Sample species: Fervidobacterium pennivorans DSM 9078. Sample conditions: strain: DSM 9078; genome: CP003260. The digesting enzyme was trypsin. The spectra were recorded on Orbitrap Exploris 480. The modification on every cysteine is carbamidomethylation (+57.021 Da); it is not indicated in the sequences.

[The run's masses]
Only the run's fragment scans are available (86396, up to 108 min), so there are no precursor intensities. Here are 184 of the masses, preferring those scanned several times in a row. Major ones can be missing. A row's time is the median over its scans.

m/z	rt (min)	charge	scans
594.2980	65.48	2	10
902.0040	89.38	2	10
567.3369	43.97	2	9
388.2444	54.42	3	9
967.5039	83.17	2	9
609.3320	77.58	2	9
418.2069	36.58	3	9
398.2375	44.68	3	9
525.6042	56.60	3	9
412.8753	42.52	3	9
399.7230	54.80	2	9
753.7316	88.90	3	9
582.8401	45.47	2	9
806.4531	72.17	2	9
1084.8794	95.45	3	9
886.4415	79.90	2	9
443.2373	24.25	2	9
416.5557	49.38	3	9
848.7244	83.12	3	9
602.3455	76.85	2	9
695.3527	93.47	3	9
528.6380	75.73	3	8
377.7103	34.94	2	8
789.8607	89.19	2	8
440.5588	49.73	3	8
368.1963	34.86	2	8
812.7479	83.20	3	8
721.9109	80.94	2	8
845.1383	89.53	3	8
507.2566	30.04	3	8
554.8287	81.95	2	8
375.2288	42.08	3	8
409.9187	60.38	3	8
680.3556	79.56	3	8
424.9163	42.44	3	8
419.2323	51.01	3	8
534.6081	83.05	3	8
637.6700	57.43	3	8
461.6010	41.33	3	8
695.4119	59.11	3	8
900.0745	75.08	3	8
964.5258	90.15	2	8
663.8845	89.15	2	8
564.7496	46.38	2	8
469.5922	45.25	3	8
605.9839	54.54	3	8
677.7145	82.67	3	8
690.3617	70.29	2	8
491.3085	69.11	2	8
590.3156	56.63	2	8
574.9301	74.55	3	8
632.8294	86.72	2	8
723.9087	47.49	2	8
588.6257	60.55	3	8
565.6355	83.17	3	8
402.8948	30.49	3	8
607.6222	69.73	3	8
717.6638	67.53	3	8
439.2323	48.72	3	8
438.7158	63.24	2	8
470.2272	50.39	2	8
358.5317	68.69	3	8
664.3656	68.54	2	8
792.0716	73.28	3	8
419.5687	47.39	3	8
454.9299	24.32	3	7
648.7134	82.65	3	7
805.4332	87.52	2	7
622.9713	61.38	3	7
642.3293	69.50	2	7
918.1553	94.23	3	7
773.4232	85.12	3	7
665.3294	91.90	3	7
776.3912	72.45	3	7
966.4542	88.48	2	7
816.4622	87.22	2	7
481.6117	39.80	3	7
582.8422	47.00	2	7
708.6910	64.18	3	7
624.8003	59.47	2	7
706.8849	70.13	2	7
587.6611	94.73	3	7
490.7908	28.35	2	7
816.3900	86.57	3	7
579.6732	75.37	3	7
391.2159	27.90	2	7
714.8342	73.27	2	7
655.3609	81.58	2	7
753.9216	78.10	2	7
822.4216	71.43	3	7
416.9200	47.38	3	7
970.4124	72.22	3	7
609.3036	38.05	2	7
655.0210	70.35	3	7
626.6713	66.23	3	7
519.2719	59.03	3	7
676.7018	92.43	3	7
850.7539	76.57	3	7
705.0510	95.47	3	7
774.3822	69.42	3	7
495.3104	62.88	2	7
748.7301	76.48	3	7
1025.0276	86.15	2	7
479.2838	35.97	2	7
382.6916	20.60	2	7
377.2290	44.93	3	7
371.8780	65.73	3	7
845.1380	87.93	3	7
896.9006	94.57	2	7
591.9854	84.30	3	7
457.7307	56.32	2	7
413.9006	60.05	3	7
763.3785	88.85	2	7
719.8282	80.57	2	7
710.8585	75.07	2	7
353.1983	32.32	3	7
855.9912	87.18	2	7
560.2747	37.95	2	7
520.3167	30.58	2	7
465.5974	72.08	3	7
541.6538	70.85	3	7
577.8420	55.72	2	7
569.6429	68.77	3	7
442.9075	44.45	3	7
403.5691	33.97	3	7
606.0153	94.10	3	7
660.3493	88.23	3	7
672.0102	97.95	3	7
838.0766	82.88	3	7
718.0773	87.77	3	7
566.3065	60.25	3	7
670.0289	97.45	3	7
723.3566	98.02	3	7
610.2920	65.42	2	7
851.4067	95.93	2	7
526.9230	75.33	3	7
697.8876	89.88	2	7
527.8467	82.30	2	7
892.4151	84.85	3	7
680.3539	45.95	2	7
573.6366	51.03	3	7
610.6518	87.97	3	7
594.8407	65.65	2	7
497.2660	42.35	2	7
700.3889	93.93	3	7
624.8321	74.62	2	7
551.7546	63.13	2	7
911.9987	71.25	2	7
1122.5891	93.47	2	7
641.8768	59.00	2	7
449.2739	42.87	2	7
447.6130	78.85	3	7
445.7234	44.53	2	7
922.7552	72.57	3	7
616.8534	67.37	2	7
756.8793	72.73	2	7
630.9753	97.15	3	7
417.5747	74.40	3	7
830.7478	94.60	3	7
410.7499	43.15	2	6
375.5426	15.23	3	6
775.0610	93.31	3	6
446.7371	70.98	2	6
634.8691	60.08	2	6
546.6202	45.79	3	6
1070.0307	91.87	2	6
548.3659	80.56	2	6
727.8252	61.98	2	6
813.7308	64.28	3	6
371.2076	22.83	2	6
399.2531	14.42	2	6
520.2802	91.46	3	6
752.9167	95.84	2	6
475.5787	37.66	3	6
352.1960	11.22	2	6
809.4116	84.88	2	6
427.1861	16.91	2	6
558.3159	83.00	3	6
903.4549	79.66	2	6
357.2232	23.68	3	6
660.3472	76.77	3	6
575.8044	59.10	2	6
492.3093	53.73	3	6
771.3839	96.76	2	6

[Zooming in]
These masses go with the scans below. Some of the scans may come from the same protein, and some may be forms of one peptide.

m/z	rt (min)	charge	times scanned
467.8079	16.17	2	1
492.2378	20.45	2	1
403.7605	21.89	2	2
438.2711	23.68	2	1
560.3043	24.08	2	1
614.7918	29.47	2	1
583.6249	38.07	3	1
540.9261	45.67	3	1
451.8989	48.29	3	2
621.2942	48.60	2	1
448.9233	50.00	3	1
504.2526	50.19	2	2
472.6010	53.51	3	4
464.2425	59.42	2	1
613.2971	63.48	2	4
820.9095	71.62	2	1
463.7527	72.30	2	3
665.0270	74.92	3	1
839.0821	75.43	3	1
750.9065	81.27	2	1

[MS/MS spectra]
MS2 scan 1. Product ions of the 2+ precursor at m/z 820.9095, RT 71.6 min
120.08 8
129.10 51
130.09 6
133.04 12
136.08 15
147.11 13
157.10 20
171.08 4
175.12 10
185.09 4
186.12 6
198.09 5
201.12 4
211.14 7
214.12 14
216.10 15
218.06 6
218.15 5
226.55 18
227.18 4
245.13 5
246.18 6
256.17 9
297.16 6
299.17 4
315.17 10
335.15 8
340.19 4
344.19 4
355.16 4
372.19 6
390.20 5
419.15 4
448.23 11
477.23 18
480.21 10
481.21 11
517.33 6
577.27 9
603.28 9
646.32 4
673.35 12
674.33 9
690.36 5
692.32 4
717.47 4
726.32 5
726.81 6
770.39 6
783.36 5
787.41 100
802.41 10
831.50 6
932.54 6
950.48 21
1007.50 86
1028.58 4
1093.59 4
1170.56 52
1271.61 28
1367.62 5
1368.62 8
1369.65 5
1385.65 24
Candidate sequences:
  GVVNTYGYPIELCR (0.99)
From: PDZ domain-containing protein (Ferpe_0387, H9UAI4)
Ions assigned: a2 at 129.10; immonium C(cam) at 133.04; immonium Y at 136.08; b2 at 157.10; y1 at 175.12; VN-CO internal at 186.12; NT-H2O internal at 198.09; PI internal at 211.14; VN internal at 214.12; NT internal at 216.10; b3 at 256.17; VNT-H2O internal at 297.16; VNT internal at 315.17; y2 at 335.15; PIE internal at 340.19; y3 at 448.23; YGYP internal at 481.21; y4 at 577.27; y5 at 690.36; y6-NH3 at 770.39; y6 at 787.41; y7 at 950.48; y8 at 1007.50; y9 at 1170.56; y10 at 1271.61; y11-NH3 at 1368.62; y11 at 1385.65

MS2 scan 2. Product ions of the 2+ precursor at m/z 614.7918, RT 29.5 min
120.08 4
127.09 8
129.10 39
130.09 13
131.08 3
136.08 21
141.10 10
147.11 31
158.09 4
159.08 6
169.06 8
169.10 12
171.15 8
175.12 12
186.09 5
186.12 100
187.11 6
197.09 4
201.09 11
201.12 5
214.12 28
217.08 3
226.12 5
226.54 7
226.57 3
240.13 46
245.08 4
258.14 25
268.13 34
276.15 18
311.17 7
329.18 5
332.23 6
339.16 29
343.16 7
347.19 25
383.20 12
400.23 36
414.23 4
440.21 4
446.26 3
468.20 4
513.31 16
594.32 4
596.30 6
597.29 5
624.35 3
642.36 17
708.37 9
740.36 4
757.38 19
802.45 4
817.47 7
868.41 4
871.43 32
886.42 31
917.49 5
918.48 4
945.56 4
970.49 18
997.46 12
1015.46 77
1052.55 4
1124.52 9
Candidate sequences:
  NVEEDELPQR (0.99)
From: PDZ domain-containing protein (Ferpe_0387, H9UAI4)
Ions assigned: y1-NH3 at 158.09; y1 at 175.12; a2 at 186.12; b2-NH3 at 197.09; b2 at 214.12; ED-CO internal at 217.08; PQ internal at 226.12; ED internal at 245.08; b3 at 343.16; y3-NH3 at 383.20; y3 at 400.23; y4 at 513.31; y5-H2O at 624.35; y5 at 642.36; y6 at 757.38; y7-H2O at 868.41; y7 at 886.42; y8-H2O at 997.46; y8 at 1015.46

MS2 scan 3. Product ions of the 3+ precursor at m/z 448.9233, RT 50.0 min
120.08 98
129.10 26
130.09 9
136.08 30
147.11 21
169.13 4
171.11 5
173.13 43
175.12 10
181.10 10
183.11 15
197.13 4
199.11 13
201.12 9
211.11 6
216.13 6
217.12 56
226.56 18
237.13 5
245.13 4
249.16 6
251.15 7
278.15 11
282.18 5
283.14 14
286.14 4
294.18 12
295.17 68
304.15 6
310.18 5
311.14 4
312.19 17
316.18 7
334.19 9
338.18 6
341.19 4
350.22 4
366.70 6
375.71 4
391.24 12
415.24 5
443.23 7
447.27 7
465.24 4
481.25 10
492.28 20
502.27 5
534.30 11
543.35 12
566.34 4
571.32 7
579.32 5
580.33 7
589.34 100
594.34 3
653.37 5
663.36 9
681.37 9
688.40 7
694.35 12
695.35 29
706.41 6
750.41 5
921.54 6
Candidate sequences:
  FYISKYPVTVK (0.80)
  anything else (0.20)
From: PDZ domain-containing protein (Ferpe_0387, H9UAI4), if the peptide is right
Ions assigned: immonium F at 120.08; y1-H2O at 129.10; y1-NH3 at 130.09; immonium Y at 136.08; y1 at 147.11; a2 at 283.14; b2 at 311.14; YISK internal at 492.28; y5 at 543.35; y6-H2O at 688.40; y6 at 706.41; y8 at 921.54

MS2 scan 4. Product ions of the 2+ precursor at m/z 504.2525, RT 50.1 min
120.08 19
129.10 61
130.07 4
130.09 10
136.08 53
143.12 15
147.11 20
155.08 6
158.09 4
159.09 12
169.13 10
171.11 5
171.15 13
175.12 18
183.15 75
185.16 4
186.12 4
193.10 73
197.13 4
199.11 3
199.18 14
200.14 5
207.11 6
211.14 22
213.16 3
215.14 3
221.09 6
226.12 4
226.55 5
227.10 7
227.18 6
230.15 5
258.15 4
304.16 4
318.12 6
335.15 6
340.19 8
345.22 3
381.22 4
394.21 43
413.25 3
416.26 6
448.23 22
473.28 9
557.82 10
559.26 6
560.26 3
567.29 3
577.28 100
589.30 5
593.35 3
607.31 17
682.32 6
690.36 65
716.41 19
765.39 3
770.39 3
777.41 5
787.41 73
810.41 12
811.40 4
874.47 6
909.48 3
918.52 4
Compared with scan 1, this peptide measures about 633.31 Da lighter. Shared peaks include that scan's y1, y2, y3, y4, y5 and y6.
Candidate sequences:
  GYPIELCR (0.99)
From: PDZ domain-containing protein (Ferpe_0387, H9UAI4)
Ions assigned: immonium Y at 136.08; y1-NH3 at 158.09; y1 at 175.12; PI-CO internal at 183.15; a2 at 193.10; PI internal at 211.14; b2 at 221.09; y2-NH3 at 318.12; y2 at 335.15; PIE internal at 340.19; y6++ at 394.21; y3 at 448.23; y4-H2O at 559.26; y4 at 577.28; y5 at 690.36; y6-NH3 at 770.39; y6 at 787.41

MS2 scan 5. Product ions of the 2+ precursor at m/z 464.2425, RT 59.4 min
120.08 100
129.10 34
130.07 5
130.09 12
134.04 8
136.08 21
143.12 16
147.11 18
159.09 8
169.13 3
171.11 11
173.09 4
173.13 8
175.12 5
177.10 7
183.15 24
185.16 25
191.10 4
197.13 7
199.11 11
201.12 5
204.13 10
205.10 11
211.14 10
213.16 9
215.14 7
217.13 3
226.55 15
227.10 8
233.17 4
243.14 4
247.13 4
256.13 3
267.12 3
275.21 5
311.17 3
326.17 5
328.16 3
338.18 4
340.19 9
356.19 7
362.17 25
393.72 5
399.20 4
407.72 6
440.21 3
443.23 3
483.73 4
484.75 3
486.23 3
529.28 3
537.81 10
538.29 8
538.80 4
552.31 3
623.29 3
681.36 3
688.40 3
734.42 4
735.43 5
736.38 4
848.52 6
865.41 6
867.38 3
Candidate sequences:
  QINPVEID (0.35)
  anything else (0.65)
From: PDZ domain-containing protein (Ferpe_0387, H9UAI4), if the peptide is right
Ions assigned: y1 at 134.04; y2 at 247.13; b3-H2O at 338.18; b3 at 356.19; b5 at 552.31; b6 at 681.36

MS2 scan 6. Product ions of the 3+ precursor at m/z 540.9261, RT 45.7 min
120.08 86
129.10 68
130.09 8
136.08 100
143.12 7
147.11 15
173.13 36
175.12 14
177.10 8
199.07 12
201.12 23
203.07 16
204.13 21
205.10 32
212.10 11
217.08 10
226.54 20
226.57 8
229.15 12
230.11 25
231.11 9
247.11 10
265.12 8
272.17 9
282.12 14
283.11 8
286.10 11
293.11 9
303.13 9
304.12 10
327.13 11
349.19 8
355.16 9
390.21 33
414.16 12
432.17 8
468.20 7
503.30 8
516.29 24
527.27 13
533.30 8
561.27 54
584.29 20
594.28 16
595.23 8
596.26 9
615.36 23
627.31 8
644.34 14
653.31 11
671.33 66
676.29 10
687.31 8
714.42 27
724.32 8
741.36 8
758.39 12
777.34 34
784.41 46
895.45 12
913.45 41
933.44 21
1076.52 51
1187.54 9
Candidate sequences:
  ISDTQYEISGHWGK (0.99)
From: PDZ domain-containing protein (Ferpe_0387, H9UAI4)
Ions assigned: y1-H2O at 129.10; y1-NH3 at 130.09; immonium Y at 136.08; y1 at 147.11; a2 at 173.13; DT-H2O internal at 199.07; b2 at 201.12; SD internal at 203.07; y2 at 204.13; TQ-H2O internal at 212.10; DT internal at 217.08; TQ internal at 230.11; YE-CO internal at 265.12; SGH internal at 282.12; YE internal at 293.11; y3 at 390.21; SDTQ internal at 432.17; SGHW internal at 468.20; y4 at 527.27; y5 at 584.29; y10-NH3++ at 594.28; y11++ at 653.31; y6 at 671.33; y7 at 784.41; y8-H2O at 895.45; y8 at 913.45; y9 at 1076.52; y10-NH3 at 1187.54
Likely also present: FGVTDPDAMK (2+, m/z 540.75): b2 at 205.10; y3 at 349.19; y5 at 561.27; y7 at 777.34; y9 at 933.44

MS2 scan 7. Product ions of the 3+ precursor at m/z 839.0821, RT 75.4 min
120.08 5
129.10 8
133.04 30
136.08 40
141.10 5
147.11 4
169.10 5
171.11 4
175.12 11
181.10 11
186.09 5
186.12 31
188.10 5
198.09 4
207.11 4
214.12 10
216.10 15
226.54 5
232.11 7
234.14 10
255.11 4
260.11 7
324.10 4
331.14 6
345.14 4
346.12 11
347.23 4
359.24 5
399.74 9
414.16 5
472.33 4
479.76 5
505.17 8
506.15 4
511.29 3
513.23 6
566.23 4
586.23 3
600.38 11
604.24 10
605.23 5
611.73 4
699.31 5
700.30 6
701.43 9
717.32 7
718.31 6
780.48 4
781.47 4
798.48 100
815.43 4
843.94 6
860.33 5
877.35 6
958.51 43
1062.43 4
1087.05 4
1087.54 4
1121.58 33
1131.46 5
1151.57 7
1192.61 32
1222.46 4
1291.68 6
Candidate sequences:
  NVEEDELPQREVYVSAFYISK (0.90)
From: PDZ domain-containing protein (Ferpe_0387, H9UAI4)
Ions assigned: immonium F at 120.08; y1-H2O at 129.10; immonium Y at 136.08; y1 at 147.11; a2 at 186.12; b2 at 214.12; y2 at 234.14; y3 at 347.23; y7 at 815.43; y14++ at 843.94; y18++ at 1087.05; y19++ at 1151.57

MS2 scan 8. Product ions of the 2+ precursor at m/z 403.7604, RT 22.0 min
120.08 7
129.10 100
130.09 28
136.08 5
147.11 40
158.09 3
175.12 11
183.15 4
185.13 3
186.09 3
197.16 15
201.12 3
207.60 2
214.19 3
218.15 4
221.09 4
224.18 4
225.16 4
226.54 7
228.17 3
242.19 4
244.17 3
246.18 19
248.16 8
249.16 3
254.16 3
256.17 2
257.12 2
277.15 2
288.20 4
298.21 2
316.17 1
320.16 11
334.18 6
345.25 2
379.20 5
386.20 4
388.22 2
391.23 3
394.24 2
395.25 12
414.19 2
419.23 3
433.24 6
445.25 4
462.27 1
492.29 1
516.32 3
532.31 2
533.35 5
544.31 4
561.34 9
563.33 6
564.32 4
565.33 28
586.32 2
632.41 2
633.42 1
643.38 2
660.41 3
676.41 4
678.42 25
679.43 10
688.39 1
Candidate sequences:
  KLYGVVK (0.99)
From: PDZ domain-containing protein (Ferpe_0387, H9UAI4)
Ions assigned: y1-H2O at 129.10; y1-NH3 at 130.09; immonium Y at 136.08; y1 at 147.11; a2 at 214.19; YG internal at 221.09; b2-H2O at 224.18; b2-NH3 at 225.16; y2-H2O at 228.17; b2 at 242.19; y2 at 246.18; LY-CO internal at 249.16; GVV internal at 256.17; LY internal at 277.15; YGV internal at 320.16; LYG internal at 334.18; y3 at 345.25; b3-NH3 at 388.22; parent-NH3++ at 395.25; YGVV internal at 419.23; LYGV internal at 433.24; b4-NH3 at 445.25; b4 at 462.27; a5 at 533.35; b5-NH3 at 544.31; b5 at 561.34; y5 at 565.33; b6-NH3 at 643.38; b6 at 660.41; y6 at 678.42
Likely also present: KIAIMTK (2+, m/z 402.75): y2 at 248.16; y3 at 379.20; y4 at 492.29; y5 at 563.33; y6 at 676.41

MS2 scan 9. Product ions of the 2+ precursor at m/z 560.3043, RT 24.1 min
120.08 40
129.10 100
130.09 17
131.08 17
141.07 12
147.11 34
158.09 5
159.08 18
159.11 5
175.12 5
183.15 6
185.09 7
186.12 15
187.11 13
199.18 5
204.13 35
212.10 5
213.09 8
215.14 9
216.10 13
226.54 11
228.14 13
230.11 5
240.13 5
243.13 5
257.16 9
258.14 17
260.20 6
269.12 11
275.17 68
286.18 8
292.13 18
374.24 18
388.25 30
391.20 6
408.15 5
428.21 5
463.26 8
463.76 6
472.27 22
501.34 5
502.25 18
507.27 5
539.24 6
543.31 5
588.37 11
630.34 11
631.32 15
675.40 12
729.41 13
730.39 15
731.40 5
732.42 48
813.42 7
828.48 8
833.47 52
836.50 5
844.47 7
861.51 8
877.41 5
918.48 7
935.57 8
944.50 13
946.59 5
Candidate sequences:
  ASQTGSSIIAGK (0.99)
From: PDZ domain-containing protein (Ferpe_0387, H9UAI4)
Ions assigned: y1-H2O at 129.10; y1-NH3 at 130.09; a2 at 131.08; b2-H2O at 141.07; y1 at 147.11; b2 at 159.08; y2-H2O at 186.12; y2-NH3 at 187.11; y2 at 204.13; QT-H2O internal at 212.10; SQ internal at 216.10; QT internal at 230.11; y3-H2O at 257.16; y3-NH3 at 258.14; b3-H2O at 269.12; y3 at 275.17; y6-NH3++ at 286.18; y4 at 388.25; y10-H2O++ at 472.27; y5 at 501.34; y6 at 588.37; y7 at 675.40; y8 at 732.42; y9 at 833.47; y10-NH3 at 944.50

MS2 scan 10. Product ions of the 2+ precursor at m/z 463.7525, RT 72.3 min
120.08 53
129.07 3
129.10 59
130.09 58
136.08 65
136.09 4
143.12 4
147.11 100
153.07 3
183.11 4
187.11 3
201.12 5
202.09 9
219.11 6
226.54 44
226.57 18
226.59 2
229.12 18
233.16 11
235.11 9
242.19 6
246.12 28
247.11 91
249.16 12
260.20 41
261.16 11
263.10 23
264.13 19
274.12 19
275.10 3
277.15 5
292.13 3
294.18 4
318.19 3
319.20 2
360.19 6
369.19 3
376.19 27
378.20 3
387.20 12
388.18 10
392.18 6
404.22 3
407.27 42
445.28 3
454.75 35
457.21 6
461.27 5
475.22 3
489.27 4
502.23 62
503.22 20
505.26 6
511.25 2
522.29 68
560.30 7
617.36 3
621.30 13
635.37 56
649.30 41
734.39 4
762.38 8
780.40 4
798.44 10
Candidate sequences:
  QYLDFLK (0.99)
From: PDZ domain-containing protein (Ferpe_0387, H9UAI4)
Ions assigned: immonium F at 120.08; y1-H2O at 129.10; y1-NH3 at 130.09; immonium Y at 136.08; y1 at 147.11; LD-CO internal at 201.12; LD internal at 229.12; DF-CO internal at 235.11; y2-H2O at 242.19; YL-CO internal at 249.16; y2 at 260.20; DF internal at 263.10; a2 at 264.13; b2-H2O at 274.12; b2-NH3 at 275.10; YL internal at 277.15; b2 at 292.13; y5++ at 318.19; LDF internal at 376.19; b3-H2O at 387.20; b3-NH3 at 388.18; YLD internal at 392.18; y3 at 407.27; parent-H2O++ at 454.75; LDFL internal at 489.27; b4-H2O at 502.23; y4-NH3 at 505.26; y4 at 522.29; y5-H2O at 617.36; y5 at 635.37; b5-H2O at 649.30; b6-H2O at 762.38; b6 at 780.40; y6 at 798.44

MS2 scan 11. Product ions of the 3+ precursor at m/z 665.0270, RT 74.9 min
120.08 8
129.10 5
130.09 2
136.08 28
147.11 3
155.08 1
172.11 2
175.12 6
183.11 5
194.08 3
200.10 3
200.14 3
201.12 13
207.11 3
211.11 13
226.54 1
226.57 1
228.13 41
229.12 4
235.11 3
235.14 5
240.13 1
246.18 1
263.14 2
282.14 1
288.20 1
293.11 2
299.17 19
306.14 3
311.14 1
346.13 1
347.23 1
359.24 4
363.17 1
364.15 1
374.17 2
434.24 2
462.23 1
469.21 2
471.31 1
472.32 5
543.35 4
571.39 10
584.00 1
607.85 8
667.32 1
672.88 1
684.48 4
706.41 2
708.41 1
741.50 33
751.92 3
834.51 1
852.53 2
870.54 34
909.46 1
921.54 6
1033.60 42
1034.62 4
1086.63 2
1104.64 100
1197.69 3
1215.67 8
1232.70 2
Candidate sequences:
  EVYVSAFYISKYPVTVK (0.99)
From: PDZ domain-containing protein (Ferpe_0387, H9UAI4)
Ions assigned: immonium F at 120.08; y1-H2O at 129.10; y1-NH3 at 130.09; immonium Y at 136.08; y1 at 147.11; a2 at 201.12; b2-H2O at 211.11; b2 at 229.12; y2 at 246.18; SAF internal at 306.14; y3 at 347.23; b3-H2O at 374.17; SAFY internal at 469.21; y5 at 543.35; y11++ at 672.88; y6 at 706.41; y12++ at 708.41; y13++ at 751.92; y7 at 834.51; y8 at 921.54; y9 at 1034.62; y10 at 1197.69

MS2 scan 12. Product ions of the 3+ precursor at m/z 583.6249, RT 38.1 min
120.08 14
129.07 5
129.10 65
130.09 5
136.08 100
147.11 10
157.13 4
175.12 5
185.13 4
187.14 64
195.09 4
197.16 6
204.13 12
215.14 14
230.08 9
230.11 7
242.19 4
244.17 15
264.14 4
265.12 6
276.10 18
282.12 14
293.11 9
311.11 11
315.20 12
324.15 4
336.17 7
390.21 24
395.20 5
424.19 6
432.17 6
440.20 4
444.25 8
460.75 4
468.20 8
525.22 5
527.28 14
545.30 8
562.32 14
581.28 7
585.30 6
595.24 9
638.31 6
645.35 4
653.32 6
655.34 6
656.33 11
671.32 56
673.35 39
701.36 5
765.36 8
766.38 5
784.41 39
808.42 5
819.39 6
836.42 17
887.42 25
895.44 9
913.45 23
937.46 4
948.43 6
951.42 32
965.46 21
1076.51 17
Compared with scan 6, this peptide measures about 128.10 Da heavier. The peaks in common include that scan's y2, y3, y4, y6, y7, y8, y9 and y11++.
Candidate sequences:
  KISDTQYEISGHWGK (0.99)
From: PDZ domain-containing protein (Ferpe_0387, H9UAI4)
Ions assigned: y1-H2O at 129.10; y1-NH3 at 130.09; immonium Y at 136.08; y1 at 147.11; GH internal at 195.09; y2 at 204.13; TQ internal at 230.11; b2 at 242.19; y4++ at 264.14; YE-CO internal at 265.12; SGH internal at 282.12; YE internal at 293.11; HW internal at 324.15; y6++ at 336.17; y3 at 390.21; ISGH internal at 395.20; SDTQ internal at 432.17; b4 at 444.25; SGHW internal at 468.20; y4 at 527.28; b5 at 545.30; y11++ at 653.32; b6-H2O at 655.34; b6-NH3 at 656.33; y6 at 671.32; b6 at 673.35; y7 at 784.41; a7 at 808.42; b7-NH3 at 819.39; b7 at 836.42; y8-H2O at 895.44; y8 at 913.45; a8 at 937.46; b8-NH3 at 948.43; b8 at 965.46; y9 at 1076.51

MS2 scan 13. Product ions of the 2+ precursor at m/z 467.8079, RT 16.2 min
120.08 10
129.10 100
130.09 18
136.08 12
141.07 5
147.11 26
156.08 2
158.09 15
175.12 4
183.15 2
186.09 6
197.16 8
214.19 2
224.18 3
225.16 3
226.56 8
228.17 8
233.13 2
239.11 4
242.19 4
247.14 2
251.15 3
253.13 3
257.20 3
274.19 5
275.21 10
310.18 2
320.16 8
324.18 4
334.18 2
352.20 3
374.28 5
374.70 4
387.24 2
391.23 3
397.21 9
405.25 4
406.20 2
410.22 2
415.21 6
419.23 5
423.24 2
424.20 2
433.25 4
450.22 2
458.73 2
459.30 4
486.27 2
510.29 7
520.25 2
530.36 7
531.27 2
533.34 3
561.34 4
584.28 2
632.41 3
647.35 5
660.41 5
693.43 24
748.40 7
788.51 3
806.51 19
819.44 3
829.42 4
Relative to scan 8, the neutral mass is about 128.10 Da heavier. The peaks in common include that scan's b2, b5, b6 and y1. Shifted by that mass: scan 8's y2 to 374.28 (y3 here), y5 to 693.43 (y6 here), y6 to 806.51 (y7 here).
Candidate sequences:
  KLYGVVKK (0.99)
From: PDZ domain-containing protein (Ferpe_0387, H9UAI4)
Ions assigned: y1-H2O at 129.10; y1-NH3 at 130.09; immonium Y at 136.08; y1 at 147.11; a2 at 214.19; b2-H2O at 224.18; b2-NH3 at 225.16; b2 at 242.19; y2-H2O at 257.20; y2 at 275.21; LYG internal at 334.18; y3 at 374.28; b3-H2O at 387.24; b3 at 405.25; YGVV internal at 419.23; LYGV internal at 433.25; parent-NH3++ at 459.30; y5 at 530.36; a5 at 533.34; b5 at 561.34; a6 at 632.41; b6 at 660.41; y6 at 693.43; b7 at 788.51; y7 at 806.51
Likely also present: NATHISYK (2+, m/z 467.24): b2 at 186.09; y2 at 310.18; y3 at 397.21; b4 at 424.20; y4 at 510.29; y5 at 647.35; y6 at 748.40; y7 at 819.44

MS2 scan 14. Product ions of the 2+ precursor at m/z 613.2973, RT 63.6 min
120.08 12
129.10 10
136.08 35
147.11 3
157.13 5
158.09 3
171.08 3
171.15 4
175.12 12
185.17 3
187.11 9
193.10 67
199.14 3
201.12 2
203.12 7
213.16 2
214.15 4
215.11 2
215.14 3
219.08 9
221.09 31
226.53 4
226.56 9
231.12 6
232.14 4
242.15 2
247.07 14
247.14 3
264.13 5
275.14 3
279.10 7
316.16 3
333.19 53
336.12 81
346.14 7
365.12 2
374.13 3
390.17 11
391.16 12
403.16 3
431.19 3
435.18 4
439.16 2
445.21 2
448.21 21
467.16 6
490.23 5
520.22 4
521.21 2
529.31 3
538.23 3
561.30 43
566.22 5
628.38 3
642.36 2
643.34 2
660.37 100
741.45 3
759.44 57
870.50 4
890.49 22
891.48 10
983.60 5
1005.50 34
Candidate sequences:
  GYDMVVLDTGR (0.99)
From: PDZ domain-containing protein (Ferpe_0387, H9UAI4)
Ions assigned: immonium Y at 136.08; y1-NH3 at 158.09; VV-CO internal at 171.15; y1 at 175.12; VL-CO internal at 185.17; a2 at 193.10; VV internal at 199.14; MV-CO internal at 203.12; VL internal at 213.16; y2-NH3 at 215.11; DM-CO internal at 219.08; b2 at 221.09; MV internal at 231.12; y2 at 232.14; DM internal at 247.07; YD internal at 279.10; y3-NH3 at 316.16; y3 at 333.19; b3 at 336.12; DMV internal at 346.14; y4-NH3 at 431.19; a4 at 439.16; DMVV internal at 445.21; y4 at 448.21; b4 at 467.16; a5 at 538.23; y5 at 561.30; b5 at 566.22; y6-H2O at 642.36; y6-NH3 at 643.34; y6 at 660.37; y7 at 759.44; y9 at 1005.50

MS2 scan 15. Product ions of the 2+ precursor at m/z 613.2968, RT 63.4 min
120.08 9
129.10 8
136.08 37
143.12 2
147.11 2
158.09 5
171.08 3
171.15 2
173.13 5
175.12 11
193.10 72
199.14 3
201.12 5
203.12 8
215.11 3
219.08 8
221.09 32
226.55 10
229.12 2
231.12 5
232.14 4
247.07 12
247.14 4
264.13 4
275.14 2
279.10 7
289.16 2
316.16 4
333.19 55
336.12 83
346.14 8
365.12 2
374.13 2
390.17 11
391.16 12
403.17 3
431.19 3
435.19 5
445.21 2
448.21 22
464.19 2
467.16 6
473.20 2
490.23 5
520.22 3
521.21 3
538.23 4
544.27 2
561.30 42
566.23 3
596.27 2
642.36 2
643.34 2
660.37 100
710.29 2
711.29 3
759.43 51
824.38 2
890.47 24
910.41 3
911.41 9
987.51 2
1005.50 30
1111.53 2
Same precursor as scan 14 and at about the same time. The peaks in common include that scan's y1, y2, y3, y4, y5, y6, y7 and y9.
Candidate sequences:
  GYDMVVLDTGR (0.99)
From: PDZ domain-containing protein (Ferpe_0387, H9UAI4)
Ions assigned: immonium Y at 136.08; y1-NH3 at 158.09; VV-CO internal at 171.15; y1 at 175.12; a2 at 193.10; VV internal at 199.14; LD-CO internal at 201.12; MV-CO internal at 203.12; y2-NH3 at 215.11; DM-CO internal at 219.08; b2 at 221.09; LD internal at 229.12; MV internal at 231.12; y2 at 232.14; DM internal at 247.07; YD internal at 279.10; y3-NH3 at 316.16; y3 at 333.19; b3 at 336.12; DMV internal at 346.14; y4-NH3 at 431.19; DMVV internal at 445.21; y4 at 448.21; b4 at 467.16; a5 at 538.23; y5-NH3 at 544.27; y5 at 561.30; b5 at 566.23; y6-H2O at 642.36; y6-NH3 at 643.34; y6 at 660.37; y7 at 759.43; y8 at 890.47; y9 at 1005.50

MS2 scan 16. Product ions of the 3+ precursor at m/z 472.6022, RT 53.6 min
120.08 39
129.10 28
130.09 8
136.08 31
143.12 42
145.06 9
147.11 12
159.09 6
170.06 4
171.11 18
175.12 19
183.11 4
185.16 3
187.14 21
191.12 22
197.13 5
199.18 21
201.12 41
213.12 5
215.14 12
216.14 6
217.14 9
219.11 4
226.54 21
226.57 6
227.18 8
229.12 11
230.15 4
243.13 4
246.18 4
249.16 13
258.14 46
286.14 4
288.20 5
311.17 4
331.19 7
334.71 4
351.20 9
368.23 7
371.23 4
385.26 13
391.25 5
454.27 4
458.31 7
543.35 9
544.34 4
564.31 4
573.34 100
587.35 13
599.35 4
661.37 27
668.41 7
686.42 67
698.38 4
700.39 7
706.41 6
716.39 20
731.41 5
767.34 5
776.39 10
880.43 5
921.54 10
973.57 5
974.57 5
Against scan 11, the neutral mass is about 577.27 Da lighter. Recurring here: scan 11's y1, y2, y5, y6 and y8.
Candidate sequences:
  AFYISKYPVTVK (0.85)
  anything else (0.15)
From: PDZ domain-containing protein (Ferpe_0387, H9UAI4)
Ions assigned: immonium F at 120.08; y1-H2O at 129.10; y1-NH3 at 130.09; immonium Y at 136.08; y1 at 147.11; a2 at 191.12; y4-NH3++ at 215.14; b2 at 219.11; y2 at 246.18; y5 at 543.35; y10++ at 599.35; y6 at 706.41; y8 at 921.54

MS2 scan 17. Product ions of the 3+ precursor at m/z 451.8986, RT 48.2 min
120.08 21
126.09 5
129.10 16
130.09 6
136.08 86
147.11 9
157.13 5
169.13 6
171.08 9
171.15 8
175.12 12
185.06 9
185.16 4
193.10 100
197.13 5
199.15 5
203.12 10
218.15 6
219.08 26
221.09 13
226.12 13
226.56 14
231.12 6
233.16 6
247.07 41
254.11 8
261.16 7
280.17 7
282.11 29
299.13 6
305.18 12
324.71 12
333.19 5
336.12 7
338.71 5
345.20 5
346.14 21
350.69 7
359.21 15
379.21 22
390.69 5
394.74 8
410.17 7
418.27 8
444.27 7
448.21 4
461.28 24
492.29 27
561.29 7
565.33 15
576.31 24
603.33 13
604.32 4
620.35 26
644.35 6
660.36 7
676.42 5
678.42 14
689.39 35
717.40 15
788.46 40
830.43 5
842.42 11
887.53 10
Compared with scan 14, this peptide measures about 128.09 Da heavier. The peaks in common include scan 14's b2 and b3. Shifted by that mass: scan 14's y3 to 461.28 (y4 here), y4 to 576.31 (y5 here), y5 to 689.39 (y6 here), y6 to 788.46 (y7 here), y7 to 887.53 (y8 here).
Candidate sequences:
  GYDMVVLDTGRK (0.99)
From: PDZ domain-containing protein (Ferpe_0387, H9UAI4)
Ions assigned: y1-H2O at 129.10; y1-NH3 at 130.09; immonium Y at 136.08; y1 at 147.11; VV-CO internal at 171.15; a2 at 193.10; VV internal at 199.15; MV-CO internal at 203.12; DM-CO internal at 219.08; b2 at 221.09; MV internal at 231.12; DM internal at 247.07; b3 at 336.12; y6++ at 345.20; DMV internal at 346.14; y7++ at 394.74; y8++ at 444.27; y4 at 461.28; y5 at 576.31; y6 at 689.39; y7 at 788.46; y8 at 887.53
Likely also present: HKLTPVIFLSAK (3+, m/z 451.95): y2 at 218.15; y3 at 305.18; y4 at 418.27; y5 at 565.33; b6 at 676.42; y6 at 678.42

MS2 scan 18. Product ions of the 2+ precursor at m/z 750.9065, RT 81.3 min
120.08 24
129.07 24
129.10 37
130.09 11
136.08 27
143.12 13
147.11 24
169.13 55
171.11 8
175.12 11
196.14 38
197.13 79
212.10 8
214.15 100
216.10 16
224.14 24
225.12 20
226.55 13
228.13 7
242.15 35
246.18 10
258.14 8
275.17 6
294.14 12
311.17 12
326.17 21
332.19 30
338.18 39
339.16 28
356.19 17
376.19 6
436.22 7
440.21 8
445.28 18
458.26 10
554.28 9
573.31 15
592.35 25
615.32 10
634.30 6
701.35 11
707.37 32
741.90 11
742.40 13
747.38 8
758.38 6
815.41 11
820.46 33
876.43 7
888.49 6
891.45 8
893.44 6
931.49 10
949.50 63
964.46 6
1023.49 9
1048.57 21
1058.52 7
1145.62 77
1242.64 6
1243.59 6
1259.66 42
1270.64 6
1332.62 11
Candidate sequences:
  QINPVEIDFLGQK (0.99)
From: PDZ domain-containing protein (Ferpe_0387, H9UAI4)
Ions assigned: immonium F at 120.08; y1-H2O at 129.10; y1-NH3 at 130.09; LG-CO internal at 143.12; y1 at 147.11; PV-CO internal at 169.13; LG internal at 171.11; PV internal at 197.13; NP internal at 212.10; a2 at 214.15; b2-H2O at 224.14; b2-NH3 at 225.12; IN internal at 228.13; b2 at 242.15; y2-NH3 at 258.14; y2 at 275.17; NPV internal at 311.17; PVE internal at 326.17; y3 at 332.19; b3-H2O at 338.18; b3-NH3 at 339.16; b3 at 356.19; IDF internal at 376.19; b4-NH3 at 436.22; y4 at 445.28; PVEID internal at 554.28; y10++ at 573.31; y5 at 592.35; PVEIDF internal at 701.35; y6 at 707.37; parent-H2O++ at 741.90; parent-H2O++ iso1 at 742.40; y7 at 820.46; b8-H2O at 891.45; y8-H2O at 931.49; y8 at 949.50; y9 at 1048.57; y10 at 1145.62; y11-NH3 at 1242.64; y11 at 1259.66

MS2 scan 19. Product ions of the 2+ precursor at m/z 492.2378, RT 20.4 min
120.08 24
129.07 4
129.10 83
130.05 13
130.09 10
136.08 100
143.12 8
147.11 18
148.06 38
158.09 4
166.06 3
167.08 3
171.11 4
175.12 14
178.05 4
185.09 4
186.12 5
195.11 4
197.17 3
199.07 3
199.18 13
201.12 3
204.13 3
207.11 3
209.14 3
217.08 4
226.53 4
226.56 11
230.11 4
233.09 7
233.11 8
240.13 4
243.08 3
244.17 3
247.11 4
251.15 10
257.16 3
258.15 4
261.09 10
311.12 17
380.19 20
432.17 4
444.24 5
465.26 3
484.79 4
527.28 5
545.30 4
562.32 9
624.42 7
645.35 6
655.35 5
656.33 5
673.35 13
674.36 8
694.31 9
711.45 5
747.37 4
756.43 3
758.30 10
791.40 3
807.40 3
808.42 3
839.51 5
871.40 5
Against scan 12, the neutral mass is about 765.39 Da lighter. The peaks in common include that scan's b4, b5 and b6. Shifted by that mass: that scan's y8 to 148.06 (y1 here), y9 to 311.12 (y2 here).
Candidate sequences:
  KISDTQYE (0.95)
From: PDZ domain-containing protein (Ferpe_0387, H9UAI4)
Ions assigned: y1-H2O at 130.05; immonium Y at 136.08; y1 at 148.06; y2 at 311.12; SDTQ internal at 432.17; b4 at 444.24; b5-H2O at 527.28; b5 at 545.30; a6 at 645.35; b6-H2O at 655.35; b6-NH3 at 656.33; b6 at 673.35

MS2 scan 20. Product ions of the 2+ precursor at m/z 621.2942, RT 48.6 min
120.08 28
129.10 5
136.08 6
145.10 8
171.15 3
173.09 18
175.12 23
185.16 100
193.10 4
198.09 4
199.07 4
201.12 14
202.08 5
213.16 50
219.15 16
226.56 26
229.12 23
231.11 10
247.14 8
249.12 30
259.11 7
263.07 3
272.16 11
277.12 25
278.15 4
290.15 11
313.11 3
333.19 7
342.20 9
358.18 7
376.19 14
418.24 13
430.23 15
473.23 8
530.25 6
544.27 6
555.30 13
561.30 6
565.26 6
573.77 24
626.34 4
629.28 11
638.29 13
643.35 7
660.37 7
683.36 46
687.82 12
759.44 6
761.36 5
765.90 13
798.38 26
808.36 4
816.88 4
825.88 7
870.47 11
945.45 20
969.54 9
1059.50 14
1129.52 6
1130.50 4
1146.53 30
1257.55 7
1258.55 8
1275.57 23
Relative to scan 14, this peptide measures about 15.99 Da heavier. Recurring here: that scan's y1, y3, y5, y6 and y7.
Candidate sequences:
  GYDM[+15.9949]VVLDTGR (0.90)
From: PDZ domain-containing protein (Ferpe_0387, H9UAI4)
Ions assigned: immonium Y at 136.08; y1 at 175.12; a2 at 193.10; y3 at 333.19; y5-NH3 at 544.27; y5 at 561.30; y6-NH3 at 643.35; y6 at 660.37; y7 at 759.44
Likely also present: LVEFVESNFDGAHKDR (3+, m/z 621.64): b2 at 213.16; y2 at 290.15; b3 at 342.20; y3 at 418.24; y4 at 555.30; y5 at 626.34; y6 at 683.36; y7 at 798.38; y8 at 945.45; y9 at 1059.50; y10 at 1146.53; y11 at 1275.57

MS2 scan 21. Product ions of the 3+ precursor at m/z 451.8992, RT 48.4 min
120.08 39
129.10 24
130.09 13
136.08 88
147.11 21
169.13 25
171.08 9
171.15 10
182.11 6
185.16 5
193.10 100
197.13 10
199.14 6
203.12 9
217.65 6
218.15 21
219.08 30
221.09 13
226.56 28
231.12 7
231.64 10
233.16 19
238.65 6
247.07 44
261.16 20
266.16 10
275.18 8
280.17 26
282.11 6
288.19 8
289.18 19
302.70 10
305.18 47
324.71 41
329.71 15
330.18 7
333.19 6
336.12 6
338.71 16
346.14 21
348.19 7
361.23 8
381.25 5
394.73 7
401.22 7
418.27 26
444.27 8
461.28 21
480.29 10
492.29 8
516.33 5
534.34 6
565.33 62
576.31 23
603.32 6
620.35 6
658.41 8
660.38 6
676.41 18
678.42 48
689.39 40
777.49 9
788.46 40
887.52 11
Same precursor as scan 17 and at about the same time. Recurring here: that scan's y1, y4, y5, y6, y7, y7++, y8 and y8++.
Candidate sequences:
  GYDMVVLDTGRK (0.99)
From: PDZ domain-containing protein (Ferpe_0387, H9UAI4)
Ions assigned: y1-H2O at 129.10; y1-NH3 at 130.09; immonium Y at 136.08; y1 at 147.11; a2 at 193.10; b2 at 221.09; MVV internal at 330.18; b3 at 336.12; DMV internal at 346.14; y7++ at 394.73; y8++ at 444.27; y4 at 461.28; y5 at 576.31; y6 at 689.39; y7 at 788.46; y8 at 887.52
Likely also present: HKLTPVIFLSAK (3+, m/z 451.95): y2 at 218.15; b2 at 266.16; y3 at 305.18; y4 at 418.27; b4 at 480.29; y5 at 565.33; b6 at 676.41; y6 at 678.42; y7 at 777.49

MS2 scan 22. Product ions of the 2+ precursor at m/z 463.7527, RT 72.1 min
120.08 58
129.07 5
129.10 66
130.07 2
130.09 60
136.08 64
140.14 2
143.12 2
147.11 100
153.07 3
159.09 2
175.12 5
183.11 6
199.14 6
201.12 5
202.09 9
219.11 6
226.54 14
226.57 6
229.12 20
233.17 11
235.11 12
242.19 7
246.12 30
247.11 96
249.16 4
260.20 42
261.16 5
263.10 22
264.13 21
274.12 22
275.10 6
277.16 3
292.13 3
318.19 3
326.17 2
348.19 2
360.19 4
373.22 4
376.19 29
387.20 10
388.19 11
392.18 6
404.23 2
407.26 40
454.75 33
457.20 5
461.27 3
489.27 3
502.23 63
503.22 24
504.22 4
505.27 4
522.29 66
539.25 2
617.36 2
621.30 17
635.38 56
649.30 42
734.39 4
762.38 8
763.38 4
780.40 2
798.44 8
The same precursor as scan 10 and at about the same time. Shared peaks include scan 10's b2, y1, y2, y3, y4, y5, y5++ and y6.
Candidate sequences:
  QYLDFLK (0.99)
From: PDZ domain-containing protein (Ferpe_0387, H9UAI4)
Ions assigned: immonium F at 120.08; y1-H2O at 129.10; y1-NH3 at 130.09; immonium Y at 136.08; y1 at 147.11; LD-CO internal at 201.12; LD internal at 229.12; FL-CO internal at 233.17; DF-CO internal at 235.11; y2-H2O at 242.19; YL-CO internal at 249.16; y2 at 260.20; FL internal at 261.16; DF internal at 263.10; a2 at 264.13; b2-H2O at 274.12; YL internal at 277.16; b2 at 292.13; y5++ at 318.19; LDF internal at 376.19; b3-H2O at 387.20; b3-NH3 at 388.19; YLD internal at 392.18; y3 at 407.26; parent-H2O++ at 454.75; LDFL internal at 489.27; b4-H2O at 502.23; y4-NH3 at 505.27; y4 at 522.29; y5-H2O at 617.36; y5 at 635.38; b5-H2O at 649.30; b6-H2O at 762.38; y6 at 798.44

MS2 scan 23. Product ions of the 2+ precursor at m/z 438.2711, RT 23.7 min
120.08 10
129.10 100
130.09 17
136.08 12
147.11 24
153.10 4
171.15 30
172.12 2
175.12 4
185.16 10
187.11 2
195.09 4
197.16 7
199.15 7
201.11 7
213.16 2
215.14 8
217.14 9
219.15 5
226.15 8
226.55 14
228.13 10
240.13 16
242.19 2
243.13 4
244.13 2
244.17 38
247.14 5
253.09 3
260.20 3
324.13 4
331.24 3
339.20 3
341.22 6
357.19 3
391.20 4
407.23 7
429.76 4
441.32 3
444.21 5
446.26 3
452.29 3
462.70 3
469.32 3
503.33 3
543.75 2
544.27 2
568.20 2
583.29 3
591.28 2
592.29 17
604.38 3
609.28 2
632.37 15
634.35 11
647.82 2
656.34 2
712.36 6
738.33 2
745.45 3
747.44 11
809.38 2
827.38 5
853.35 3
Candidate sequences:
  KINIYPK (0.98)
From: PDZ domain-containing protein (Ferpe_0387, H9UAI4)
Ions assigned: y1-H2O at 129.10; y1-NH3 at 130.09; immonium Y at 136.08; y1 at 147.11; b4-H2O++ at 226.15; b2 at 242.19; y2 at 244.17; b3-NH3 at 339.20; INI internal at 341.22; NIY internal at 391.20; y3 at 407.23; parent-NH3++ at 429.76; a4 at 441.32; b4-NH3 at 452.29; b4 at 469.32; a5 at 604.38; b5 at 632.37; y5 at 634.35; y6 at 747.44

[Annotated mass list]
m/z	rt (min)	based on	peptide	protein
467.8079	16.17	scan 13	KLYGVVKK	PDZ domain-containing protein (H9UAI4)
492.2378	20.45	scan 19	KISDTQYE	PDZ domain-containing protein (H9UAI4)
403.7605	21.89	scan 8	KLYGVVK	PDZ domain-containing protein (H9UAI4)
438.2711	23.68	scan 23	KINIYPK	PDZ domain-containing protein (H9UAI4)
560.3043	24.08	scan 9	ASQTGSSIIAGK	PDZ domain-containing protein (H9UAI4)
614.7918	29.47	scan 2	NVEEDELPQR	PDZ domain-containing protein (H9UAI4)
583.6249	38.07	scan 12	KISDTQYEISGHWGK	PDZ domain-containing protein (H9UAI4)
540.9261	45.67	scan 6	ISDTQYEISGHWGK	PDZ domain-containing protein (H9UAI4)
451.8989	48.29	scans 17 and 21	GYDMVVLDTGRK	PDZ domain-containing protein (H9UAI4)
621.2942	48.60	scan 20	GYDM[+15.9949]VVLDTGR	PDZ domain-containing protein (H9UAI4)
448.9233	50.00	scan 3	FYISKYPVTVK (uncertain)	PDZ domain-containing protein (H9UAI4), if the peptide is right
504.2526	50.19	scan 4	GYPIELCR	PDZ domain-containing protein (H9UAI4)
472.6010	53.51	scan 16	AFYISKYPVTVK	PDZ domain-containing protein (H9UAI4)
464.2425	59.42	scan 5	QINPVEID (only a guess)	PDZ domain-containing protein (H9UAI4), if the peptide is right
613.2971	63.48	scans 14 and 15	GYDMVVLDTGR	PDZ domain-containing protein (H9UAI4)
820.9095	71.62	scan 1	GVVNTYGYPIELCR	PDZ domain-containing protein (H9UAI4)
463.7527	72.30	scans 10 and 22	QYLDFLK	PDZ domain-containing protein (H9UAI4)
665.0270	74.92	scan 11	EVYVSAFYISKYPVTVK	PDZ domain-containing protein (H9UAI4)
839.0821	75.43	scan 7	NVEEDELPQREVYVSAFYISK	PDZ domain-containing protein (H9UAI4)
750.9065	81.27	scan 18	QINPVEIDFLGQK	PDZ domain-containing protein (H9UAI4)

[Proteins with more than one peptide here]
- Scans 1, 2, 4, 6, 7, 8, 9, 10, 11, 12, 13, 14, 15, 16, 17, 18, 19, 20, 21, 22 and 23: 17 peptides of PDZ domain-containing protein (Ferpe_0387, H9UAI4). These scans cover residues 197-229, 286-292, 321-379 and 463-476 of its 643 residues. Scans 3 and 5 may belong here too.